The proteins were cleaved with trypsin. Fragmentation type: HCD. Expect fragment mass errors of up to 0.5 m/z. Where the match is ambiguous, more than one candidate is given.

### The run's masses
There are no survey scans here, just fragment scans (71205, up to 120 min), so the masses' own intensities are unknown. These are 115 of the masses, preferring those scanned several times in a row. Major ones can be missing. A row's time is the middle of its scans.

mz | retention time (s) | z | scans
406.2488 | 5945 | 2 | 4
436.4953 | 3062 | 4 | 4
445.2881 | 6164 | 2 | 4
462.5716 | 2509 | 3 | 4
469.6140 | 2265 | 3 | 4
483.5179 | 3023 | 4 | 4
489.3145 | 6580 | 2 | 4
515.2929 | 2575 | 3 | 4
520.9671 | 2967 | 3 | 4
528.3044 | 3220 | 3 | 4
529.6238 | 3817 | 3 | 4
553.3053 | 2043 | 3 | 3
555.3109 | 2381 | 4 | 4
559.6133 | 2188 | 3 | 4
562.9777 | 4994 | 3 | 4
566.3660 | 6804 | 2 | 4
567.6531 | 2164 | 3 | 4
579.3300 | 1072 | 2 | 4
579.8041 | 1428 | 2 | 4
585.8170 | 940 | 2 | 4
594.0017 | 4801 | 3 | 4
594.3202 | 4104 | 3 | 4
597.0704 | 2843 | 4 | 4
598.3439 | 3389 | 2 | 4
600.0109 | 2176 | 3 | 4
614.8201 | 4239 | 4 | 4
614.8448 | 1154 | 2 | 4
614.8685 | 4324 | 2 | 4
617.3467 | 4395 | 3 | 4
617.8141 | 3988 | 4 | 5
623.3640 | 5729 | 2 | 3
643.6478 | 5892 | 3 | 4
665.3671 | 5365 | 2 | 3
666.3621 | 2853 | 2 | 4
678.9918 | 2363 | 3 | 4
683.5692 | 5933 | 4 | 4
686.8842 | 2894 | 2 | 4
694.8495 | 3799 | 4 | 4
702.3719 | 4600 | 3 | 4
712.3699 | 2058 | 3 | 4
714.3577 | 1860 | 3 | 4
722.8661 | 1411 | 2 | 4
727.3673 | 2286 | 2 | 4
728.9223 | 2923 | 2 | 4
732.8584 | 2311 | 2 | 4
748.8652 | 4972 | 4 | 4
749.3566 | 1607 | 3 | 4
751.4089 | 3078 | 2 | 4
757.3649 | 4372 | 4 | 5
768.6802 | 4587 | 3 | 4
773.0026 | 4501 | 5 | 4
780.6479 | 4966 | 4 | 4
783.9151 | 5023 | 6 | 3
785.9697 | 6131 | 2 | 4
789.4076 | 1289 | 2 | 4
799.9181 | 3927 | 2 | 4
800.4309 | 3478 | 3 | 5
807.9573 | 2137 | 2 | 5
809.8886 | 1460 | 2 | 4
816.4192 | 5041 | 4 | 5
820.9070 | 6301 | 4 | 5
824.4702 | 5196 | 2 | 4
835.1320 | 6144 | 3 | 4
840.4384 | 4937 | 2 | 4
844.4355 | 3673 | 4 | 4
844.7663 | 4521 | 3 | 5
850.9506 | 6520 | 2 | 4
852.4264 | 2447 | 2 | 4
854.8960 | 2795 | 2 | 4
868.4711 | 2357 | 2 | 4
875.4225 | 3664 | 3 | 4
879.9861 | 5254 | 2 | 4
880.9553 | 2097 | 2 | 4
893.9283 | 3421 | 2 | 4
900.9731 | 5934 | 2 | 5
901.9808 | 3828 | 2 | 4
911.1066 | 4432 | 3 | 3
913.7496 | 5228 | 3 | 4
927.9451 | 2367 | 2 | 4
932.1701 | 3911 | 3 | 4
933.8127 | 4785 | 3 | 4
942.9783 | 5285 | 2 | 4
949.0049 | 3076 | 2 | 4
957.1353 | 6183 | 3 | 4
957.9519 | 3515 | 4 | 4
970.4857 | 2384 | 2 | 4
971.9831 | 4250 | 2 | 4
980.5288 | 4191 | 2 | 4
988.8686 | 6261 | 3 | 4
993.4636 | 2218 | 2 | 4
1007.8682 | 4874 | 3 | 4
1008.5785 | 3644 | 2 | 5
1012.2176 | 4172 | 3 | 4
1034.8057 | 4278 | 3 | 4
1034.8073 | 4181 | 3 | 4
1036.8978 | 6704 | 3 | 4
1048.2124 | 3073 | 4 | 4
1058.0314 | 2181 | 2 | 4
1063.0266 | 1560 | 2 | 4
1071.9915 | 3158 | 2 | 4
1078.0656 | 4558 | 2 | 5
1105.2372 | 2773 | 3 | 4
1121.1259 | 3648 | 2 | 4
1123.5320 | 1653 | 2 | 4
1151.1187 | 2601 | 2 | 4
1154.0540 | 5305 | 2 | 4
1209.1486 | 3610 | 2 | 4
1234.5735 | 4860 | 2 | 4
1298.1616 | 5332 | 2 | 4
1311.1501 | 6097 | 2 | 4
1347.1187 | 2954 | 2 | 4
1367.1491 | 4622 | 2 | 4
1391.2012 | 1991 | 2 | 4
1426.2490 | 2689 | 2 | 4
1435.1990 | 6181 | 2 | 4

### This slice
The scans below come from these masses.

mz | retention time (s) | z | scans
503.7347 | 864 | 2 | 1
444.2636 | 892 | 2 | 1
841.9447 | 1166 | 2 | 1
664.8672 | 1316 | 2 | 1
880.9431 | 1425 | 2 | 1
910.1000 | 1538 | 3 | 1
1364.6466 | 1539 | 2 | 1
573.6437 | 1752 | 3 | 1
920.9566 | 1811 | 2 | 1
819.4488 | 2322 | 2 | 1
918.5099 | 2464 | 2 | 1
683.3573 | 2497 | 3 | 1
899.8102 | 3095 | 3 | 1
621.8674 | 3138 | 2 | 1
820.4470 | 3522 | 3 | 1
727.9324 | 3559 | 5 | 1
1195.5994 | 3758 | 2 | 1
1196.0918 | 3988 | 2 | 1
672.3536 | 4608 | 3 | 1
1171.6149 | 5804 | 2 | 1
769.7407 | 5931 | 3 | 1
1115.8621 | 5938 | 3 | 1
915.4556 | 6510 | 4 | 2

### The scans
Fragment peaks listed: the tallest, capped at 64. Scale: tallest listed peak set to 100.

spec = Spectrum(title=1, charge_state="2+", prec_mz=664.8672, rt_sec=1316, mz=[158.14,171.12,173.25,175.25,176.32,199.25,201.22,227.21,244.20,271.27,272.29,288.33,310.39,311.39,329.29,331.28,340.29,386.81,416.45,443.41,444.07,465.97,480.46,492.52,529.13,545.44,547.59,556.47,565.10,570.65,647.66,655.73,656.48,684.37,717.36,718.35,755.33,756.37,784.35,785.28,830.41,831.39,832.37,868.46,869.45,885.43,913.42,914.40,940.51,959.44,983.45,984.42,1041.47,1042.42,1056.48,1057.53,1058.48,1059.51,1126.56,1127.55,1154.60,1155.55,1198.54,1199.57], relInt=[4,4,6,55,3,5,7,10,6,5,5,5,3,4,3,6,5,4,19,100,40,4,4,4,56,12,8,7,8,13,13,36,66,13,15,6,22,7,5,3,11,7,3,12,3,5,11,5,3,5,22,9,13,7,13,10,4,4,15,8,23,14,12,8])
Suggested sequence: LSQDLAREQIR
Confidence in the match: very strong
Fragment assignments:
443.41	y7++
175.25	y1
444.07	b4
655.73	precursor-H2O++
1154.60	b10
983.45	y8-NH3
755.33	y6-NH3
416.45	y3
1126.56	a10
1155.55	b10 isotope
684.37	y5-NH3
1041.47	b9
868.46	y7-NH3
545.44	y4
1198.54	y10-NH3
913.42	b8
984.42	y8-NH3 isotope
565.10	y9++
1199.57	y10-NH3 isotope
201.22	b2
1042.42	b9 isotope
173.25	a2
271.27	y2-NH3
288.33	y2
914.40	b8 isotope
784.35	b7
158.14	y1-NH3
386.81	y6++
869.45	y7-NH3 isotope
329.29	b3
785.28	b7 isotope

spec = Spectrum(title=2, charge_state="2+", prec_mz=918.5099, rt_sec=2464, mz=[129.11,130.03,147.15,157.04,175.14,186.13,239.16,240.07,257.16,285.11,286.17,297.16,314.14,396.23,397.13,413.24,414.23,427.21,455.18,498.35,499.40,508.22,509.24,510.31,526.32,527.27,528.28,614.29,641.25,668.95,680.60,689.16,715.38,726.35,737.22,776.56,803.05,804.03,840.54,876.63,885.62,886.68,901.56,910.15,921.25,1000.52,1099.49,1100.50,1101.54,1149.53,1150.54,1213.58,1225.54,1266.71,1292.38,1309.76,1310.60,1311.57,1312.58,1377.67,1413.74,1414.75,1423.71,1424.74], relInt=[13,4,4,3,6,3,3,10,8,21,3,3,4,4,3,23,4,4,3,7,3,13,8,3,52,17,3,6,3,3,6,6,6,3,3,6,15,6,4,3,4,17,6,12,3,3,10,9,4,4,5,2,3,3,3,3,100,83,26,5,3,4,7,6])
Suggested sequence: VGQKIPNPTWTPTAGIR
Confidence in the match: very strong
Fragment assignments:
1310.60	y12
1311.57	y12 isotope
526.32	b5
413.24	b4
285.11	b3
527.27	b5 isotope
508.22	b5-H2O
129.11	a2
1099.49	y10
257.16	a3
1423.71	y13
498.35	a5
901.56	y8
614.29	y6
1424.74	y13 isotope
776.56	y14++
175.14	y1
715.38	y7
840.54	y15++
396.23	b4-NH3
414.23	b4 isotope
1213.58	y11

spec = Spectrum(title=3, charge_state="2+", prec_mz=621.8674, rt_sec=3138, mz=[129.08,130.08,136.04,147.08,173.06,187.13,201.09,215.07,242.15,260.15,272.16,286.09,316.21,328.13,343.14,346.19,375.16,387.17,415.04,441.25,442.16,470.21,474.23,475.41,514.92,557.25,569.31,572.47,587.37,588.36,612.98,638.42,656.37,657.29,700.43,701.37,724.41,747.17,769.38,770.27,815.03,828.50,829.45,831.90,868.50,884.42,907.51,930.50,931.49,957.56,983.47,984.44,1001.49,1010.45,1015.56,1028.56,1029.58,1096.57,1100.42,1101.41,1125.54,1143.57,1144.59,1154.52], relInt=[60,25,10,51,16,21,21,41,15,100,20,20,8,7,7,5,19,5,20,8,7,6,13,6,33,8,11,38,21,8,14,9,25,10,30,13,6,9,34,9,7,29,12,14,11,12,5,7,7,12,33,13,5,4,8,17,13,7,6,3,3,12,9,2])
Suggested sequence: VDAEKLLVDLK
Confidence in the match: very strong
Fragment assignments:
260.15	y2
129.08	y1-H2O
147.08	y1
215.07	b2
572.47	y10++
769.38	b7
983.47	b9
514.92	y9++
700.43	y6
828.50	y7
656.37	b6
187.13	a2
587.37	y5
415.04	b4 or y7++
286.09	b3
272.16	b5++
375.16	y3
1028.56	y9
242.15	y2-H2O
612.98	precursor-H2O++
1029.58	y9 isotope
984.44	b9 isotope
474.23	y4
701.37	y6 isotope
829.45	y7 isotope
957.56	y8
1143.57	y10
868.50	b8
569.31	y5-H2O
657.29	b6 isotope
1144.59	y10 isotope
770.27	b7 isotope
588.36	y5 isotope
1096.57	b10
470.21	y8-H2O++
387.17	a4
1010.45	y9-H2O
1125.54	y10-H2O

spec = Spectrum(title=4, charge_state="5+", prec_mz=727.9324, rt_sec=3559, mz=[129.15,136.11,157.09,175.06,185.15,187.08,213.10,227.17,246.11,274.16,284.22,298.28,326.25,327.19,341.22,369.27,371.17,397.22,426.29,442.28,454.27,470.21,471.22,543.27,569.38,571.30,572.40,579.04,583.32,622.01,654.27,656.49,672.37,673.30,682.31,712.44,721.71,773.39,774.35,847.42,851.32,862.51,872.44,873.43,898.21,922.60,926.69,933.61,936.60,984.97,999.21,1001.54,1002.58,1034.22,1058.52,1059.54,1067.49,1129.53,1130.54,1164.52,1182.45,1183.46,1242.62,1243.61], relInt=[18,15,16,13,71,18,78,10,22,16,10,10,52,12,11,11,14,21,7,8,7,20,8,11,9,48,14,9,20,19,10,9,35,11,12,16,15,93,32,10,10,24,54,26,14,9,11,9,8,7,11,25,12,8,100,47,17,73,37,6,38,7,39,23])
Suggested sequence: no peptide assigned

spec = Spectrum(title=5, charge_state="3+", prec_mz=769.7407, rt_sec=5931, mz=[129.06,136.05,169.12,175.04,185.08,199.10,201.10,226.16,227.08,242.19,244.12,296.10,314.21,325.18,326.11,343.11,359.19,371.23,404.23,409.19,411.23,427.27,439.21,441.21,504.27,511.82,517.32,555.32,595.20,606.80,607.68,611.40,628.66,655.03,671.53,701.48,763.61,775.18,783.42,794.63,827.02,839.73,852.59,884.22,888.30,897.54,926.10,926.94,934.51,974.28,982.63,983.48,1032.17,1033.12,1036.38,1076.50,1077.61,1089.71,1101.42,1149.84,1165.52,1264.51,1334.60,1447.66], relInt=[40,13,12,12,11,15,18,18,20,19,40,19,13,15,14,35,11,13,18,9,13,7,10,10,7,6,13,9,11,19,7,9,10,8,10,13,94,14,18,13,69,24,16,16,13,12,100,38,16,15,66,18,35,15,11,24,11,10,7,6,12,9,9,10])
Suggested sequence: QDVLGDLM(ox)SRNFVDAIIKEK
Confidence in the match: very strong
Fragment assignments:
926.10	y16++
763.61	precursor-H2O+++
982.63	y17++
129.06	y1-H2O
244.12	b2
343.11	b3
1032.17	y18++
839.73	b15++
227.08	b2-NH3
226.16	b2-H2O
404.23	y3
325.18	b3-H2O
517.32	y4
701.48	y6
888.30	b8
897.54	y8-H2O
439.21	b4-NH3 or y11-H2O+++

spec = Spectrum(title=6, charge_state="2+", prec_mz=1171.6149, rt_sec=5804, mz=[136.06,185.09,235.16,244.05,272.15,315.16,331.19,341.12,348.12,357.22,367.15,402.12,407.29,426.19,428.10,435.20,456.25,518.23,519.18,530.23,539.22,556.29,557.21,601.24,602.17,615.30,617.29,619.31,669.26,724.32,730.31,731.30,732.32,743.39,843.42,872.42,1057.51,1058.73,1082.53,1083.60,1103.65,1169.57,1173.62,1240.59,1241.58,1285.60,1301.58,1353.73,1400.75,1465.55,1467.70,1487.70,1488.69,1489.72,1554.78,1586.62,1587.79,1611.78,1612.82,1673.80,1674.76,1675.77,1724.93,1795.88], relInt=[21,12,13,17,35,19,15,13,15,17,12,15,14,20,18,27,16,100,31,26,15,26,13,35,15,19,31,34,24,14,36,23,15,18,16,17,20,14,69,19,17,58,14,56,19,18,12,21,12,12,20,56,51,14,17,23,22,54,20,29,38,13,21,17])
Suggested sequence: ALQDAGLSVSDIDDVILVGGQTR
Confidence in the match: very strong
Fragment assignments:
518.23	y5
1487.70	y14
1488.69	y14 isotope
730.31	y7
617.29	y6
519.18	y5 isotope
1673.80	y16
556.29	b6
669.26	b7
1057.51	y10
1285.60	b13 or y12
428.10	b4
843.42	y8
539.22	b6-NH3
557.21	b6 isotope
1400.75	y13
185.09	b2

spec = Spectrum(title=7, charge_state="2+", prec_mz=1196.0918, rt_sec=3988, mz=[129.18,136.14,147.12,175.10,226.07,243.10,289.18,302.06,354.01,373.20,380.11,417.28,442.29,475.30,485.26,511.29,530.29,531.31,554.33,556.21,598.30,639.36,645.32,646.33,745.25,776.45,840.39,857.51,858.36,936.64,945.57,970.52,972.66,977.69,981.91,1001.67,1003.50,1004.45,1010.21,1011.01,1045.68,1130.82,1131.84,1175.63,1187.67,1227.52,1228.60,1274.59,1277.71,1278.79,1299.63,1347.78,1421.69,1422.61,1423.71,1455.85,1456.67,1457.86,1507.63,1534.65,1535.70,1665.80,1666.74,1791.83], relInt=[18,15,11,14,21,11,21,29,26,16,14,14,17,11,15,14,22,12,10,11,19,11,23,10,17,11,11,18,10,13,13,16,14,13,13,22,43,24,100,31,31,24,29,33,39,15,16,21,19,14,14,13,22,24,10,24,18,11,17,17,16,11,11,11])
Suggested sequence: MGIAPQQMLFVGDSRN(deam)DIQAAK
Confidence in the match: weak
Competing matches: MGIAPQQMLFVGDSR(cit)NDIQAAK, very weak; MGIAPQQMLFVGDSRNDIQ(deam)AAK, very weak
The fragments leave the site open.
Fragment assignments (first sequence):
1010.21	y18++
1003.50	y9
1175.63	y11
1045.68	y19++
302.06	b3
1130.82	y21++
1422.61	y13 isotope
1004.45	y9 isotope
645.32	y6
1421.69	y13
530.29	y5
289.18	y3
1274.59	y12
598.30	b6
857.51	b8
129.18	y1-H2O
442.29	a5
1534.65	y14
1535.70	y14 isotope
373.20	b4
970.52	b9
417.28	y4
1665.80	y15
1666.74	y15 isotope
147.12	y1
840.39	b8-NH3
646.33	y6 isotope
858.36	b8 isotope

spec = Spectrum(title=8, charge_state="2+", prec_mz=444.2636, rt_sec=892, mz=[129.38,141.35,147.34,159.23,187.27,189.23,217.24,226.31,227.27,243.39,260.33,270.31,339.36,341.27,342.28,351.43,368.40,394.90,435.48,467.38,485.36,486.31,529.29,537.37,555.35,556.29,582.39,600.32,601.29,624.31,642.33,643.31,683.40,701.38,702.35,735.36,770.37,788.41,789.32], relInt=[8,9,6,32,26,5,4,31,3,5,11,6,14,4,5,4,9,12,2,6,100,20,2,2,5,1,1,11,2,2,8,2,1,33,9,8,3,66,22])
Suggested sequence: VSTDPKLK
Confidence in the match: very strong
Fragment assignments:
485.36	y4
788.41	y7
701.38	y6
159.23	a2
187.27	b2
789.32	y7 isotope
486.31	y4 isotope
394.90	y7++
260.33	y2
600.32	y5
702.35	y6 isotope
147.34	y1
270.31	b3-H2O
467.38	y4-H2O
342.28	y6-H2O++
351.43	y6++
770.37	y7-H2O
435.48	precursor-H2O++
601.29	y5 isotope
683.40	y6-H2O
582.39	y5-H2O

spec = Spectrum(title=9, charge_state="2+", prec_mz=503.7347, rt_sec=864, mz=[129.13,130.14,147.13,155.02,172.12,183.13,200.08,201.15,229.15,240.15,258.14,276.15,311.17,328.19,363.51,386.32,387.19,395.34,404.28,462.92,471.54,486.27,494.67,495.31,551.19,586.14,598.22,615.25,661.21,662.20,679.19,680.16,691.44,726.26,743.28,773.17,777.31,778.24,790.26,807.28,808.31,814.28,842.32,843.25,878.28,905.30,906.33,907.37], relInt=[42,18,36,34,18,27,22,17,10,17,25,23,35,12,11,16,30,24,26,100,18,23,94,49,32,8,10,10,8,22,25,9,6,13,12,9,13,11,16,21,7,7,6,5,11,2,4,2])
Suggested sequence: QAQQM(ox)QEK
Confidence in the match: very strong
Fragment assignments:
494.67	precursor-H2O++
129.13	y1-H2O
147.13	y1
311.17	b3-NH3
551.19	y4
387.19	y3-NH3
183.13	b2-NH3
404.28	y3 or y6++
258.14	y2-H2O
679.19	y5
276.15	y2
200.08	b2
807.28	y6
172.12	a2
328.19	b3
878.28	y7
680.16	y5 isotope
586.14	b5-NH3
808.31	y6 isotope
842.32	b7-H2O

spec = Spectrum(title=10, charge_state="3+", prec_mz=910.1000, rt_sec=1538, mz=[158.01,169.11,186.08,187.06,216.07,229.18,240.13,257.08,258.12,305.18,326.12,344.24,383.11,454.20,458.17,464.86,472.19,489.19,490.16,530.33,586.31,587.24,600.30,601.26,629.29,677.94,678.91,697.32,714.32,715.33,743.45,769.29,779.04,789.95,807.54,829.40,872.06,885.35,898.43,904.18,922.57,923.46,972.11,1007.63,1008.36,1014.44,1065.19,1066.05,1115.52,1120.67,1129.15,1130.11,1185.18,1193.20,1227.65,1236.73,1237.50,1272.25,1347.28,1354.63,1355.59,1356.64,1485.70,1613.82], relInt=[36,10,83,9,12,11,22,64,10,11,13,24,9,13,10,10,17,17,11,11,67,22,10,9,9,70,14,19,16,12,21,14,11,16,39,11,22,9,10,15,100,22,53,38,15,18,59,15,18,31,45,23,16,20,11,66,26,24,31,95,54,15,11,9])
Suggested sequence: NAASQQDAVTEGAMPAATGKDQPPSTGK
Confidence in the match: very strong
Fragment assignments:
922.57	y19++
1354.63	y14
186.08	b2
677.94	y14++
586.31	y6
1236.73	y25++
257.08	b3
1065.19	y22++
1355.59	y14 isotope
972.11	y20++
1129.15	y23++
807.54	y17++ or b17++
1007.63	y21++
158.01	a2
1120.67	b23++
1272.25	y26++
344.24	b4
240.13	b3-NH3
587.24	y6 isotope
872.06	y18++
743.45	y15++
1193.20	y24++
697.32	b7-H2O or y7-NH3
1115.52	y11 or b11
1014.44	y10
489.19	y5
472.19	b5
714.32	y7
904.18	precursor-H2O+++
1008.36	b21++
769.29	b8-NH3
454.20	b5-H2O
326.12	b4-H2O
229.18	a3
305.18	y3
1227.65	y25-H2O++
829.40	y8
779.04	y16++
1485.70	y15
600.30	b6
169.11	b2-NH3
629.29	y13++
1613.82	y17
885.35	b9

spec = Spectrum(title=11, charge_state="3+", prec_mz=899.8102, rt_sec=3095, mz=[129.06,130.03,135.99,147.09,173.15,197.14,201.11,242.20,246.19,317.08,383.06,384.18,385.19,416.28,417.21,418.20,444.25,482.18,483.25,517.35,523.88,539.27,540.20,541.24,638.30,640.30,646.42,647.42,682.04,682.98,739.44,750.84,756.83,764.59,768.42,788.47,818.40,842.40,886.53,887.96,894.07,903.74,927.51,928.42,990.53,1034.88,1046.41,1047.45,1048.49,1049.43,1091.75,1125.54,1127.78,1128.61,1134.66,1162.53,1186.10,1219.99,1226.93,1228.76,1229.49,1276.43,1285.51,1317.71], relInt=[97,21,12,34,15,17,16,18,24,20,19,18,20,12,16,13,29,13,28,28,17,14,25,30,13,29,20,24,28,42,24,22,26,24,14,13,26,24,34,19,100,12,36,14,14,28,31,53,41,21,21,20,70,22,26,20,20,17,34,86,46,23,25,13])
Suggested sequence: KISN(deam)GEGVERVFQTHSPVVDSIAVK
Confidence in the match: strong
Fragment assignments:
894.07	precursor-H2O+++
129.06	y1-H2O
1228.76	y23++
1127.78	y21++
927.51	y9
147.09	y1
1226.93	b23++
444.25	b4
517.35	y5
682.04	y13-H2O++
483.25	b5-H2O
1034.88	y19++
756.83	b21+++
1134.66	b21++ or y11-NH3
818.40	b23+++
1285.51	y24++
246.19	y2
842.40	b15++
764.59	y14++
1276.43	b24++ or y24-H2O++
317.08	y3
1125.54	b21-H2O++
242.20	b2
928.42	y9 isotope
768.42	b8-H2O
1317.71	b12
638.30	y17+++

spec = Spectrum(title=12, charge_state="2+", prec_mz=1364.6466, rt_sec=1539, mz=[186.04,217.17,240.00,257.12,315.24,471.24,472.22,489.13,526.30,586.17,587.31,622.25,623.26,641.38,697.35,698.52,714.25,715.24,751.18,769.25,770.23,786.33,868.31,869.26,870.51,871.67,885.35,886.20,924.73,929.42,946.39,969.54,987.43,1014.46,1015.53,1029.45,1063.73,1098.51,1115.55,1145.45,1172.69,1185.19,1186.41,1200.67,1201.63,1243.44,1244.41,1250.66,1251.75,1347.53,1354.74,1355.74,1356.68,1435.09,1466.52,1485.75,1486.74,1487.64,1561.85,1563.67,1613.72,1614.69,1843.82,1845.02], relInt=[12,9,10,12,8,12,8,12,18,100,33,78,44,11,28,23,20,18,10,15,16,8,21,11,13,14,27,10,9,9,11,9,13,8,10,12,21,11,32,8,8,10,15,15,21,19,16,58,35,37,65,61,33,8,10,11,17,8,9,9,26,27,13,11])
Same neutral mass as scan 10, in a different charge state and at about the same time. The peaks in common include that scan's b3, b9, y5, y6, y7, y10, y14 and y15.
Suggested sequence: NAASQQDAVTEGAMPAATGKDQPPSTGK
Confidence in the match: very strong
Fragment assignments:
586.17	y6
1354.74	y14
587.31	y6 isotope
1115.55	y11
697.35	b7-H2O or y7-NH3
885.35	b9
1613.72	y17 or b17
868.31	b9-NH3
714.25	y7
1243.44	b13
1244.41	b13 isotope
1186.41	y12
769.25	b8-NH3
1843.82	y19
489.13	y5
186.04	b2
257.12	b3
471.24	y5-H2O
1485.75	y15
869.26	b9-NH3 isotope
1098.51	b11-NH3 or y11-NH3
240.00	b3-NH3
886.20	b9 isotope
969.54	b10-NH3
786.33	b8
1172.69	b12
1014.46	y10

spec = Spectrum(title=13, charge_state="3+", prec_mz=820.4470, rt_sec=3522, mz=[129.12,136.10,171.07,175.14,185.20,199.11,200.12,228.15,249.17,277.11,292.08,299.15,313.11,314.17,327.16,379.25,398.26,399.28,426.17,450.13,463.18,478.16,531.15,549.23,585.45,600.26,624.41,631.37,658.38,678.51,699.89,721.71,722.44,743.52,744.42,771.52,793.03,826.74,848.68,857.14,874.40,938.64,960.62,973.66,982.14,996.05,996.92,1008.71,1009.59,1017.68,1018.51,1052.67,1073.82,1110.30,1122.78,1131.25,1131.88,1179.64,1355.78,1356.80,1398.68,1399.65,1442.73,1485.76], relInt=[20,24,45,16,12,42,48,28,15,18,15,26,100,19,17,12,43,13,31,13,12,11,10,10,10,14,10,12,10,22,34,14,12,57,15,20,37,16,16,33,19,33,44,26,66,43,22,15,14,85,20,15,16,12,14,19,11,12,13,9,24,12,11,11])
Suggested sequence: unidentified

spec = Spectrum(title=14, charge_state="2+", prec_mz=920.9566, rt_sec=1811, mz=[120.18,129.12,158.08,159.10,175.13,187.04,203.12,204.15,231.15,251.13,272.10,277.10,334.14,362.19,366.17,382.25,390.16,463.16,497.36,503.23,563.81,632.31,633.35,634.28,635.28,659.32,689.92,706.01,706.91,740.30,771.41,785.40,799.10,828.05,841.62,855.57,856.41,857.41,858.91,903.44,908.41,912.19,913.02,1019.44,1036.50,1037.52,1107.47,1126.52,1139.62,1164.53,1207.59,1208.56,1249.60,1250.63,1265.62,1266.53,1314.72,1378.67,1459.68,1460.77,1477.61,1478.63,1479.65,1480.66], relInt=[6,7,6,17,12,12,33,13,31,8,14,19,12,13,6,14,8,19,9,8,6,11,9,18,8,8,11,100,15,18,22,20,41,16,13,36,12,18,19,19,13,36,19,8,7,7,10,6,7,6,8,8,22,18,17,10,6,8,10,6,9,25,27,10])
Suggested sequence: SVFELTQQHHHDHLI
Confidence in the match: very strong
Fragment assignments:
799.10	b13++
912.19	precursor-H2O++
855.57	b14++
771.41	y6
463.16	b4
634.28	y5
1265.62	y10
159.10	a2
828.05	y13++
382.25	y3
908.41	y7
187.04	b2
334.14	b3
689.92	y11++
1266.53	y10 isotope
1459.68	b12
497.36	y4
1019.44	y8-NH3
1207.59	b10
1378.67	y11
659.32	b6-H2O
635.28	y5 isotope
1036.50	y8
1164.53	y9
120.18	immonium F
1460.77	b12 isotope

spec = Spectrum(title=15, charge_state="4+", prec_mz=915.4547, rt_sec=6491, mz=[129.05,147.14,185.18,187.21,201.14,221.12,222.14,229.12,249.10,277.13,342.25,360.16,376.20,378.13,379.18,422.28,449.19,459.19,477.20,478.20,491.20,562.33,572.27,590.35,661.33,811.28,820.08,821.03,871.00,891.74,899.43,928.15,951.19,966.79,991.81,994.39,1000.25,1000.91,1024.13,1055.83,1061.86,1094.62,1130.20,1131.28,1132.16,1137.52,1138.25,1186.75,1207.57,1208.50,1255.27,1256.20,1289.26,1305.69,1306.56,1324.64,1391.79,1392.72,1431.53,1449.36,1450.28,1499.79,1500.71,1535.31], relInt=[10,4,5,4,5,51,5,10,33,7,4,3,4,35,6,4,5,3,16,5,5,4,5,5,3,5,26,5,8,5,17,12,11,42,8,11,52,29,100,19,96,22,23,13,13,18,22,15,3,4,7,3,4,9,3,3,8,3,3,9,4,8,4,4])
Suggested sequence: TFEVLATN(deam)GDTHLGGEDFDSRLINYLVEEFKK
Confidence in the match: strong
Fragment assignments:
1024.13	y27+++
1061.86	y28+++
1000.25	y26+++
221.12	a2
966.79	y25+++
378.13	b3
249.10	b2
820.08	y13++
1130.20	y19++
1094.62	y29+++
1137.52	y30+++
477.20	b4
1186.75	y20++ or y31+++
928.15	y24+++
951.19	y15++
129.05	y1-H2O
1449.36	y25++
1305.69	y22++
871.00	b17-H2O++ or y22+++
1391.79	y24++
1499.79	y26++
1255.27	y21++
379.18	b3 isotope
478.20	b4 isotope
590.35	b5
572.27	b5-H2O
449.19	a4
562.33	a5
1535.31	y27++
147.14	y1
422.28	y3
360.16	b3-H2O
459.19	b4-H2O
661.33	b6

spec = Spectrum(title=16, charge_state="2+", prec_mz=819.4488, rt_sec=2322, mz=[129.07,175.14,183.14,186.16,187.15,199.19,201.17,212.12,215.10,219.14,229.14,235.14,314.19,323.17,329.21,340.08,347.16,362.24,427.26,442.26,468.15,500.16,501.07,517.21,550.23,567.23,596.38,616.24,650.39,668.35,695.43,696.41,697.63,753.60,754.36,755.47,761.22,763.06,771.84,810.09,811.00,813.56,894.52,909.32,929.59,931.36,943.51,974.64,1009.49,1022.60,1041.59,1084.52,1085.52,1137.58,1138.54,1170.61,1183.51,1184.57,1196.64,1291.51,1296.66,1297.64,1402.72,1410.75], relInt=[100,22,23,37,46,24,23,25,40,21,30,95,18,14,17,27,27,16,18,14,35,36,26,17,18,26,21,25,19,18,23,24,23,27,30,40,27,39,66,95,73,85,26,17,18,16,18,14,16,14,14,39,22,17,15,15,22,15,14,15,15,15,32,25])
Suggested sequence: no peptide assigned

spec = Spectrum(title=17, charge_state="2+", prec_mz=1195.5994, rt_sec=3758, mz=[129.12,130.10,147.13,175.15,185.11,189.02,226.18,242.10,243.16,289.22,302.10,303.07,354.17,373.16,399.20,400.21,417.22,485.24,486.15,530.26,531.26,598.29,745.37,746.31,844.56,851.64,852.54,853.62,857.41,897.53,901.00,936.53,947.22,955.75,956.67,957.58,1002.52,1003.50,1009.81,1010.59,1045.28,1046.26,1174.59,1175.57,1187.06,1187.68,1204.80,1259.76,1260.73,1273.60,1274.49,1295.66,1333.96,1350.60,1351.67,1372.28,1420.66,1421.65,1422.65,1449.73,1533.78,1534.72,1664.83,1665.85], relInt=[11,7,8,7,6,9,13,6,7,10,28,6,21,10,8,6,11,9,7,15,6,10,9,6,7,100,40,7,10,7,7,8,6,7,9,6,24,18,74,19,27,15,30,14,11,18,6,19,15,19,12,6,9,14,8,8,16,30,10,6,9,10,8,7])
Suggested sequence: MGIAPQQMLFVGDSRNDIQAAK
Confidence in the match: very strong
Fragment assignments:
1009.81	y18++
1174.59	y11
302.10	b3
1045.28	y19++
1002.52	y9
1273.60	y12 or b12
1003.50	y9 isotope
1420.66	y13
530.26	y5
1175.57	y11 isotope
417.22	y4
129.12	y1-H2O
373.16	b4
1534.72	y14 isotope
857.41	b8
598.29	b6
289.22	y3
1533.78	y14
189.02	b2
1664.83	y15
147.13	y1
399.20	y4-H2O
897.53	y8-H2O
1665.85	y15 isotope
531.26	y5 isotope

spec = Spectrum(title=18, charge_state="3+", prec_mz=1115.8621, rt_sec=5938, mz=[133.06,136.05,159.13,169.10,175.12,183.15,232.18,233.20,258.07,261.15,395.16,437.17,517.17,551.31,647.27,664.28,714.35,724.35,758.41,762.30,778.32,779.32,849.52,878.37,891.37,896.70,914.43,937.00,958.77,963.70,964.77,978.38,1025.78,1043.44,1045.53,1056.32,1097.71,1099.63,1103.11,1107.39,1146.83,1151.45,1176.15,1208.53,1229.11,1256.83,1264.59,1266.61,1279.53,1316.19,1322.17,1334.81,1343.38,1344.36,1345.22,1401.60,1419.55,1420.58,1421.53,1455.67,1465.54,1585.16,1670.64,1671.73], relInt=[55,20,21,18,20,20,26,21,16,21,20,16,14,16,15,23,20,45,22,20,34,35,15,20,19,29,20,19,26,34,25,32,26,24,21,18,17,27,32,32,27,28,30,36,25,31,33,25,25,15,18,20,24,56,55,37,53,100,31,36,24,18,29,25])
Suggested sequence: FLRTPEYDELFSGDPIWATESIGGM(ox)GLDGR
Confidence in the match: very strong
Fragment assignments:
1208.53	y12
778.32	y8
1264.59	b10
978.38	y10
1107.39	y11
1670.64	b14
1151.45	b9
232.18	y2
1671.73	b14 isotope
1279.53	y13
1465.54	y14
664.28	y6
261.15	b2
159.13	immonium W
175.12	y1
136.05	immonium Y
891.37	y9
647.27	y6-NH3
517.17	y5

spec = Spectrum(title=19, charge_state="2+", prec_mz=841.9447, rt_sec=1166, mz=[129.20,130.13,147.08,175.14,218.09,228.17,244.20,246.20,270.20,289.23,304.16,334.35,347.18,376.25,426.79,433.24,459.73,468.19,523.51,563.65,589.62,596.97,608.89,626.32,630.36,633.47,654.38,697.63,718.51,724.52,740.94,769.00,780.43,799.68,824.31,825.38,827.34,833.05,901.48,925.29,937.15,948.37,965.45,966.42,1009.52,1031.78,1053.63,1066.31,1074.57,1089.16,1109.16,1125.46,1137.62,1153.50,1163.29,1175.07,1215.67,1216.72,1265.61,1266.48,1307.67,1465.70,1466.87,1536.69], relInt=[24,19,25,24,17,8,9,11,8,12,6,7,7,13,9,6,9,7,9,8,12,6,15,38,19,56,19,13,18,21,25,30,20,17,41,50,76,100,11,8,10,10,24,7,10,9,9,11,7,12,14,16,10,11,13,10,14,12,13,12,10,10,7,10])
Suggested sequence: SSVGHIRDLPTSGSAAK
Confidence in the match: very strong
Fragment assignments:
833.05	precursor-H2O++
626.32	b12++
769.00	b16++
147.08	y1 or a2
965.45	b9
175.14	b2
654.38	b13++
718.51	y8
218.09	y2
1215.67	y12
376.25	y4
289.23	y3
1216.72	y12 isotope
246.20	a3
1536.69	b16
1307.67	b13
1465.70	b15
426.79	b8++
1466.87	b15 isotope
468.19	b5
966.42	b9 isotope
433.24	y5

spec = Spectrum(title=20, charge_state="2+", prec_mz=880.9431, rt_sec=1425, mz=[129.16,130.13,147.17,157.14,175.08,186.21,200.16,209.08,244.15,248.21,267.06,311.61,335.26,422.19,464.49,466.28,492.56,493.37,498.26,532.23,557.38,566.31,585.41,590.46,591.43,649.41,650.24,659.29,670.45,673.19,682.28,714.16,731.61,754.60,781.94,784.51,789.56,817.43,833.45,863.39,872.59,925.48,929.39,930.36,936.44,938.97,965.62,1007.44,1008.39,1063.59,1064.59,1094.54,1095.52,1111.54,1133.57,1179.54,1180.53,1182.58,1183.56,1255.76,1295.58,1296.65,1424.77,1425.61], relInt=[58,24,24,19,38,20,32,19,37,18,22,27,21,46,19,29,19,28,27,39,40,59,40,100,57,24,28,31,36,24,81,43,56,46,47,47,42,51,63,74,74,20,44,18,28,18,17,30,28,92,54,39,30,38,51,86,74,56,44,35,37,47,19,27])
Suggested sequence: KAHEIAGEEFNLSSTK
Confidence in the match: very strong
Fragment assignments:
129.16	y1-H2O
1182.58	y11
422.19	y4
1183.56	y11 isotope
1094.54	b10-H2O or y10-NH3
1111.54	y10
1295.58	y12
670.45	b12++
200.16	b2
466.28	b4
650.24	b6
147.17	y1
649.41	y6
335.26	y3
925.48	y8
1424.77	y13
248.21	y2
965.62	b9

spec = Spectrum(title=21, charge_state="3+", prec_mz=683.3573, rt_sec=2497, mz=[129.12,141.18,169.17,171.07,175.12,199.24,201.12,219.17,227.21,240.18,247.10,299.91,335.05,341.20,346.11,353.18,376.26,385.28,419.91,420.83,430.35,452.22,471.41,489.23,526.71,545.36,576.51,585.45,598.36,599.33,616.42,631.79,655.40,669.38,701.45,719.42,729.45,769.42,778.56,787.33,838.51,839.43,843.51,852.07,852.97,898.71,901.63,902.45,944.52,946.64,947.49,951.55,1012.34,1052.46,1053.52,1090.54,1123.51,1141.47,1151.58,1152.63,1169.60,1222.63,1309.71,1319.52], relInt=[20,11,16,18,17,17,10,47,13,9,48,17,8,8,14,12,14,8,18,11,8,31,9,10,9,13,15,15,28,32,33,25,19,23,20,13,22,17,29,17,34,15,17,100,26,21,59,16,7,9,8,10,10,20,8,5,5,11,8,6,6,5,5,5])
Suggested sequence: DMVFTREPGGTQLAEKLR
Confidence in the match: very strong
Fragment assignments:
852.07	y15++
901.63	y16++
247.10	b2
219.17	a2
616.42	y5
599.33	y5-NH3
778.56	y14++
598.36	y5-H2O
729.45	y6
175.12	y1
585.45	y11++
346.11	b3
545.36	y4
1151.58	y11-H2O
1169.60	y11
1319.52	b12
1090.54	b10

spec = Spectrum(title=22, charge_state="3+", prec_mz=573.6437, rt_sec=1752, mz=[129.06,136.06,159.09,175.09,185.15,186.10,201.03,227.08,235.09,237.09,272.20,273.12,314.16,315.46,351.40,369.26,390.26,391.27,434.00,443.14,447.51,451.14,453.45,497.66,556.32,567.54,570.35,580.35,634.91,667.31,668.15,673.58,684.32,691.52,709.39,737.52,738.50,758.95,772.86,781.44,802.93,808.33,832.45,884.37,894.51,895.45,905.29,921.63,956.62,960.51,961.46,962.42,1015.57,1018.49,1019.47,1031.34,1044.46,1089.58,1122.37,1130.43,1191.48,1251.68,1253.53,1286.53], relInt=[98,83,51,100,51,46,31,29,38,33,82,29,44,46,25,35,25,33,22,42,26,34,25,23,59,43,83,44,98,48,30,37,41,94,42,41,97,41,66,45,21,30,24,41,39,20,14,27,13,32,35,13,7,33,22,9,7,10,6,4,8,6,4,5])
Suggested sequence: SRETRAPLVEELYR
Confidence in the match: very strong
Fragment assignments:
175.09	y1
634.91	b11++
738.50	y12++
691.52	b12++
570.35	b10++
136.06	immonium Y
772.86	b13++
580.35	y4
709.39	y5
451.14	y3
1018.49	y8
808.33	y6
227.08	b2-NH3
921.63	y7
447.51	b8-H2O++
351.40	b6++
1019.47	y8 isotope
1089.58	y9
1251.68	b11-NH3

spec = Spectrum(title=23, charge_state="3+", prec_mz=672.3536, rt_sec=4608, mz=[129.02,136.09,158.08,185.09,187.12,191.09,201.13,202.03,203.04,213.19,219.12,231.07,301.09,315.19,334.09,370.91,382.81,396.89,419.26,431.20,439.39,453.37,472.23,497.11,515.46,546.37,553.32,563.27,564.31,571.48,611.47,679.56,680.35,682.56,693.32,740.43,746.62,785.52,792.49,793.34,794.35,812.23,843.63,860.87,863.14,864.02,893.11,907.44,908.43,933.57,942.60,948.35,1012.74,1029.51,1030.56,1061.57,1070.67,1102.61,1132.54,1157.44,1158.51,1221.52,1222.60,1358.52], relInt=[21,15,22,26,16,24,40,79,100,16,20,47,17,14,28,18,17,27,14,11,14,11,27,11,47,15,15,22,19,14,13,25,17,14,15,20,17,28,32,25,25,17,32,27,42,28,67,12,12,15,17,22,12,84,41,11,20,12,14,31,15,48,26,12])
Suggested sequence: MVVTLIHPIAM(ox)DDGLRFA
Confidence in the match: strong
Fragment assignments:
203.04	a2
893.11	y16++
1221.52	y11
231.07	b2
843.63	y15++
793.34	y7
563.27	y5
219.12	y2-H2O
942.60	y17++
812.23	b15++
933.57	y17-H2O++
611.47	y11++
1358.52	y12
431.20	b4

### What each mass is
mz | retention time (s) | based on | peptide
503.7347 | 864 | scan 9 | QAQQM(ox)QEK
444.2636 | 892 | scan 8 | VSTDPKLK
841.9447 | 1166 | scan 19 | SSVGHIRDLPTSGSAAK
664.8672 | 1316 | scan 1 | LSQDLAREQIR
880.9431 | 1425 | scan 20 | KAHEIAGEEFNLSSTK
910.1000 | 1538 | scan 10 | NAASQQDAVTEGAMPAATGKDQPPSTGK
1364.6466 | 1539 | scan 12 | NAASQQDAVTEGAMPAATGKDQPPSTGK
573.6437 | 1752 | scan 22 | SRETRAPLVEELYR
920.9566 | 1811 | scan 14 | SVFELTQQHHHDHLI
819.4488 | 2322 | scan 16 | unlabelled
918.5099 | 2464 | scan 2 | VGQKIPNPTWTPTAGIR
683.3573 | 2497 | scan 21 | DMVFTREPGGTQLAEKLR
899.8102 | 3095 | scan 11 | KISN(deam)GEGVERVFQTHSPVVDSIAVK
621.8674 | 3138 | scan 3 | VDAEKLLVDLK
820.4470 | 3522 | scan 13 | unlabelled
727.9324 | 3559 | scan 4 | unlabelled
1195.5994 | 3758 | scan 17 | MGIAPQQMLFVGDSRNDIQAAK
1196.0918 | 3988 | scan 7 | MGIAPQQMLFVGDSRN(deam)DIQAAK (site uncertain)
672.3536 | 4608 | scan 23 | MVVTLIHPIAM(ox)DDGLRFA
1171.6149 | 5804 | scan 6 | ALQDAGLSVSDIDDVILVGGQTR
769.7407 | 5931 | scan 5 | QDVLGDLM(ox)SRNFVDAIIKEK
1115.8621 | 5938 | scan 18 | FLRTPEYDELFSGDPIWATESIGGM(ox)GLDGR
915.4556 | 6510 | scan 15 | TFEVLATN(deam)GDTHLGGEDFDSRLINYLVEEFKK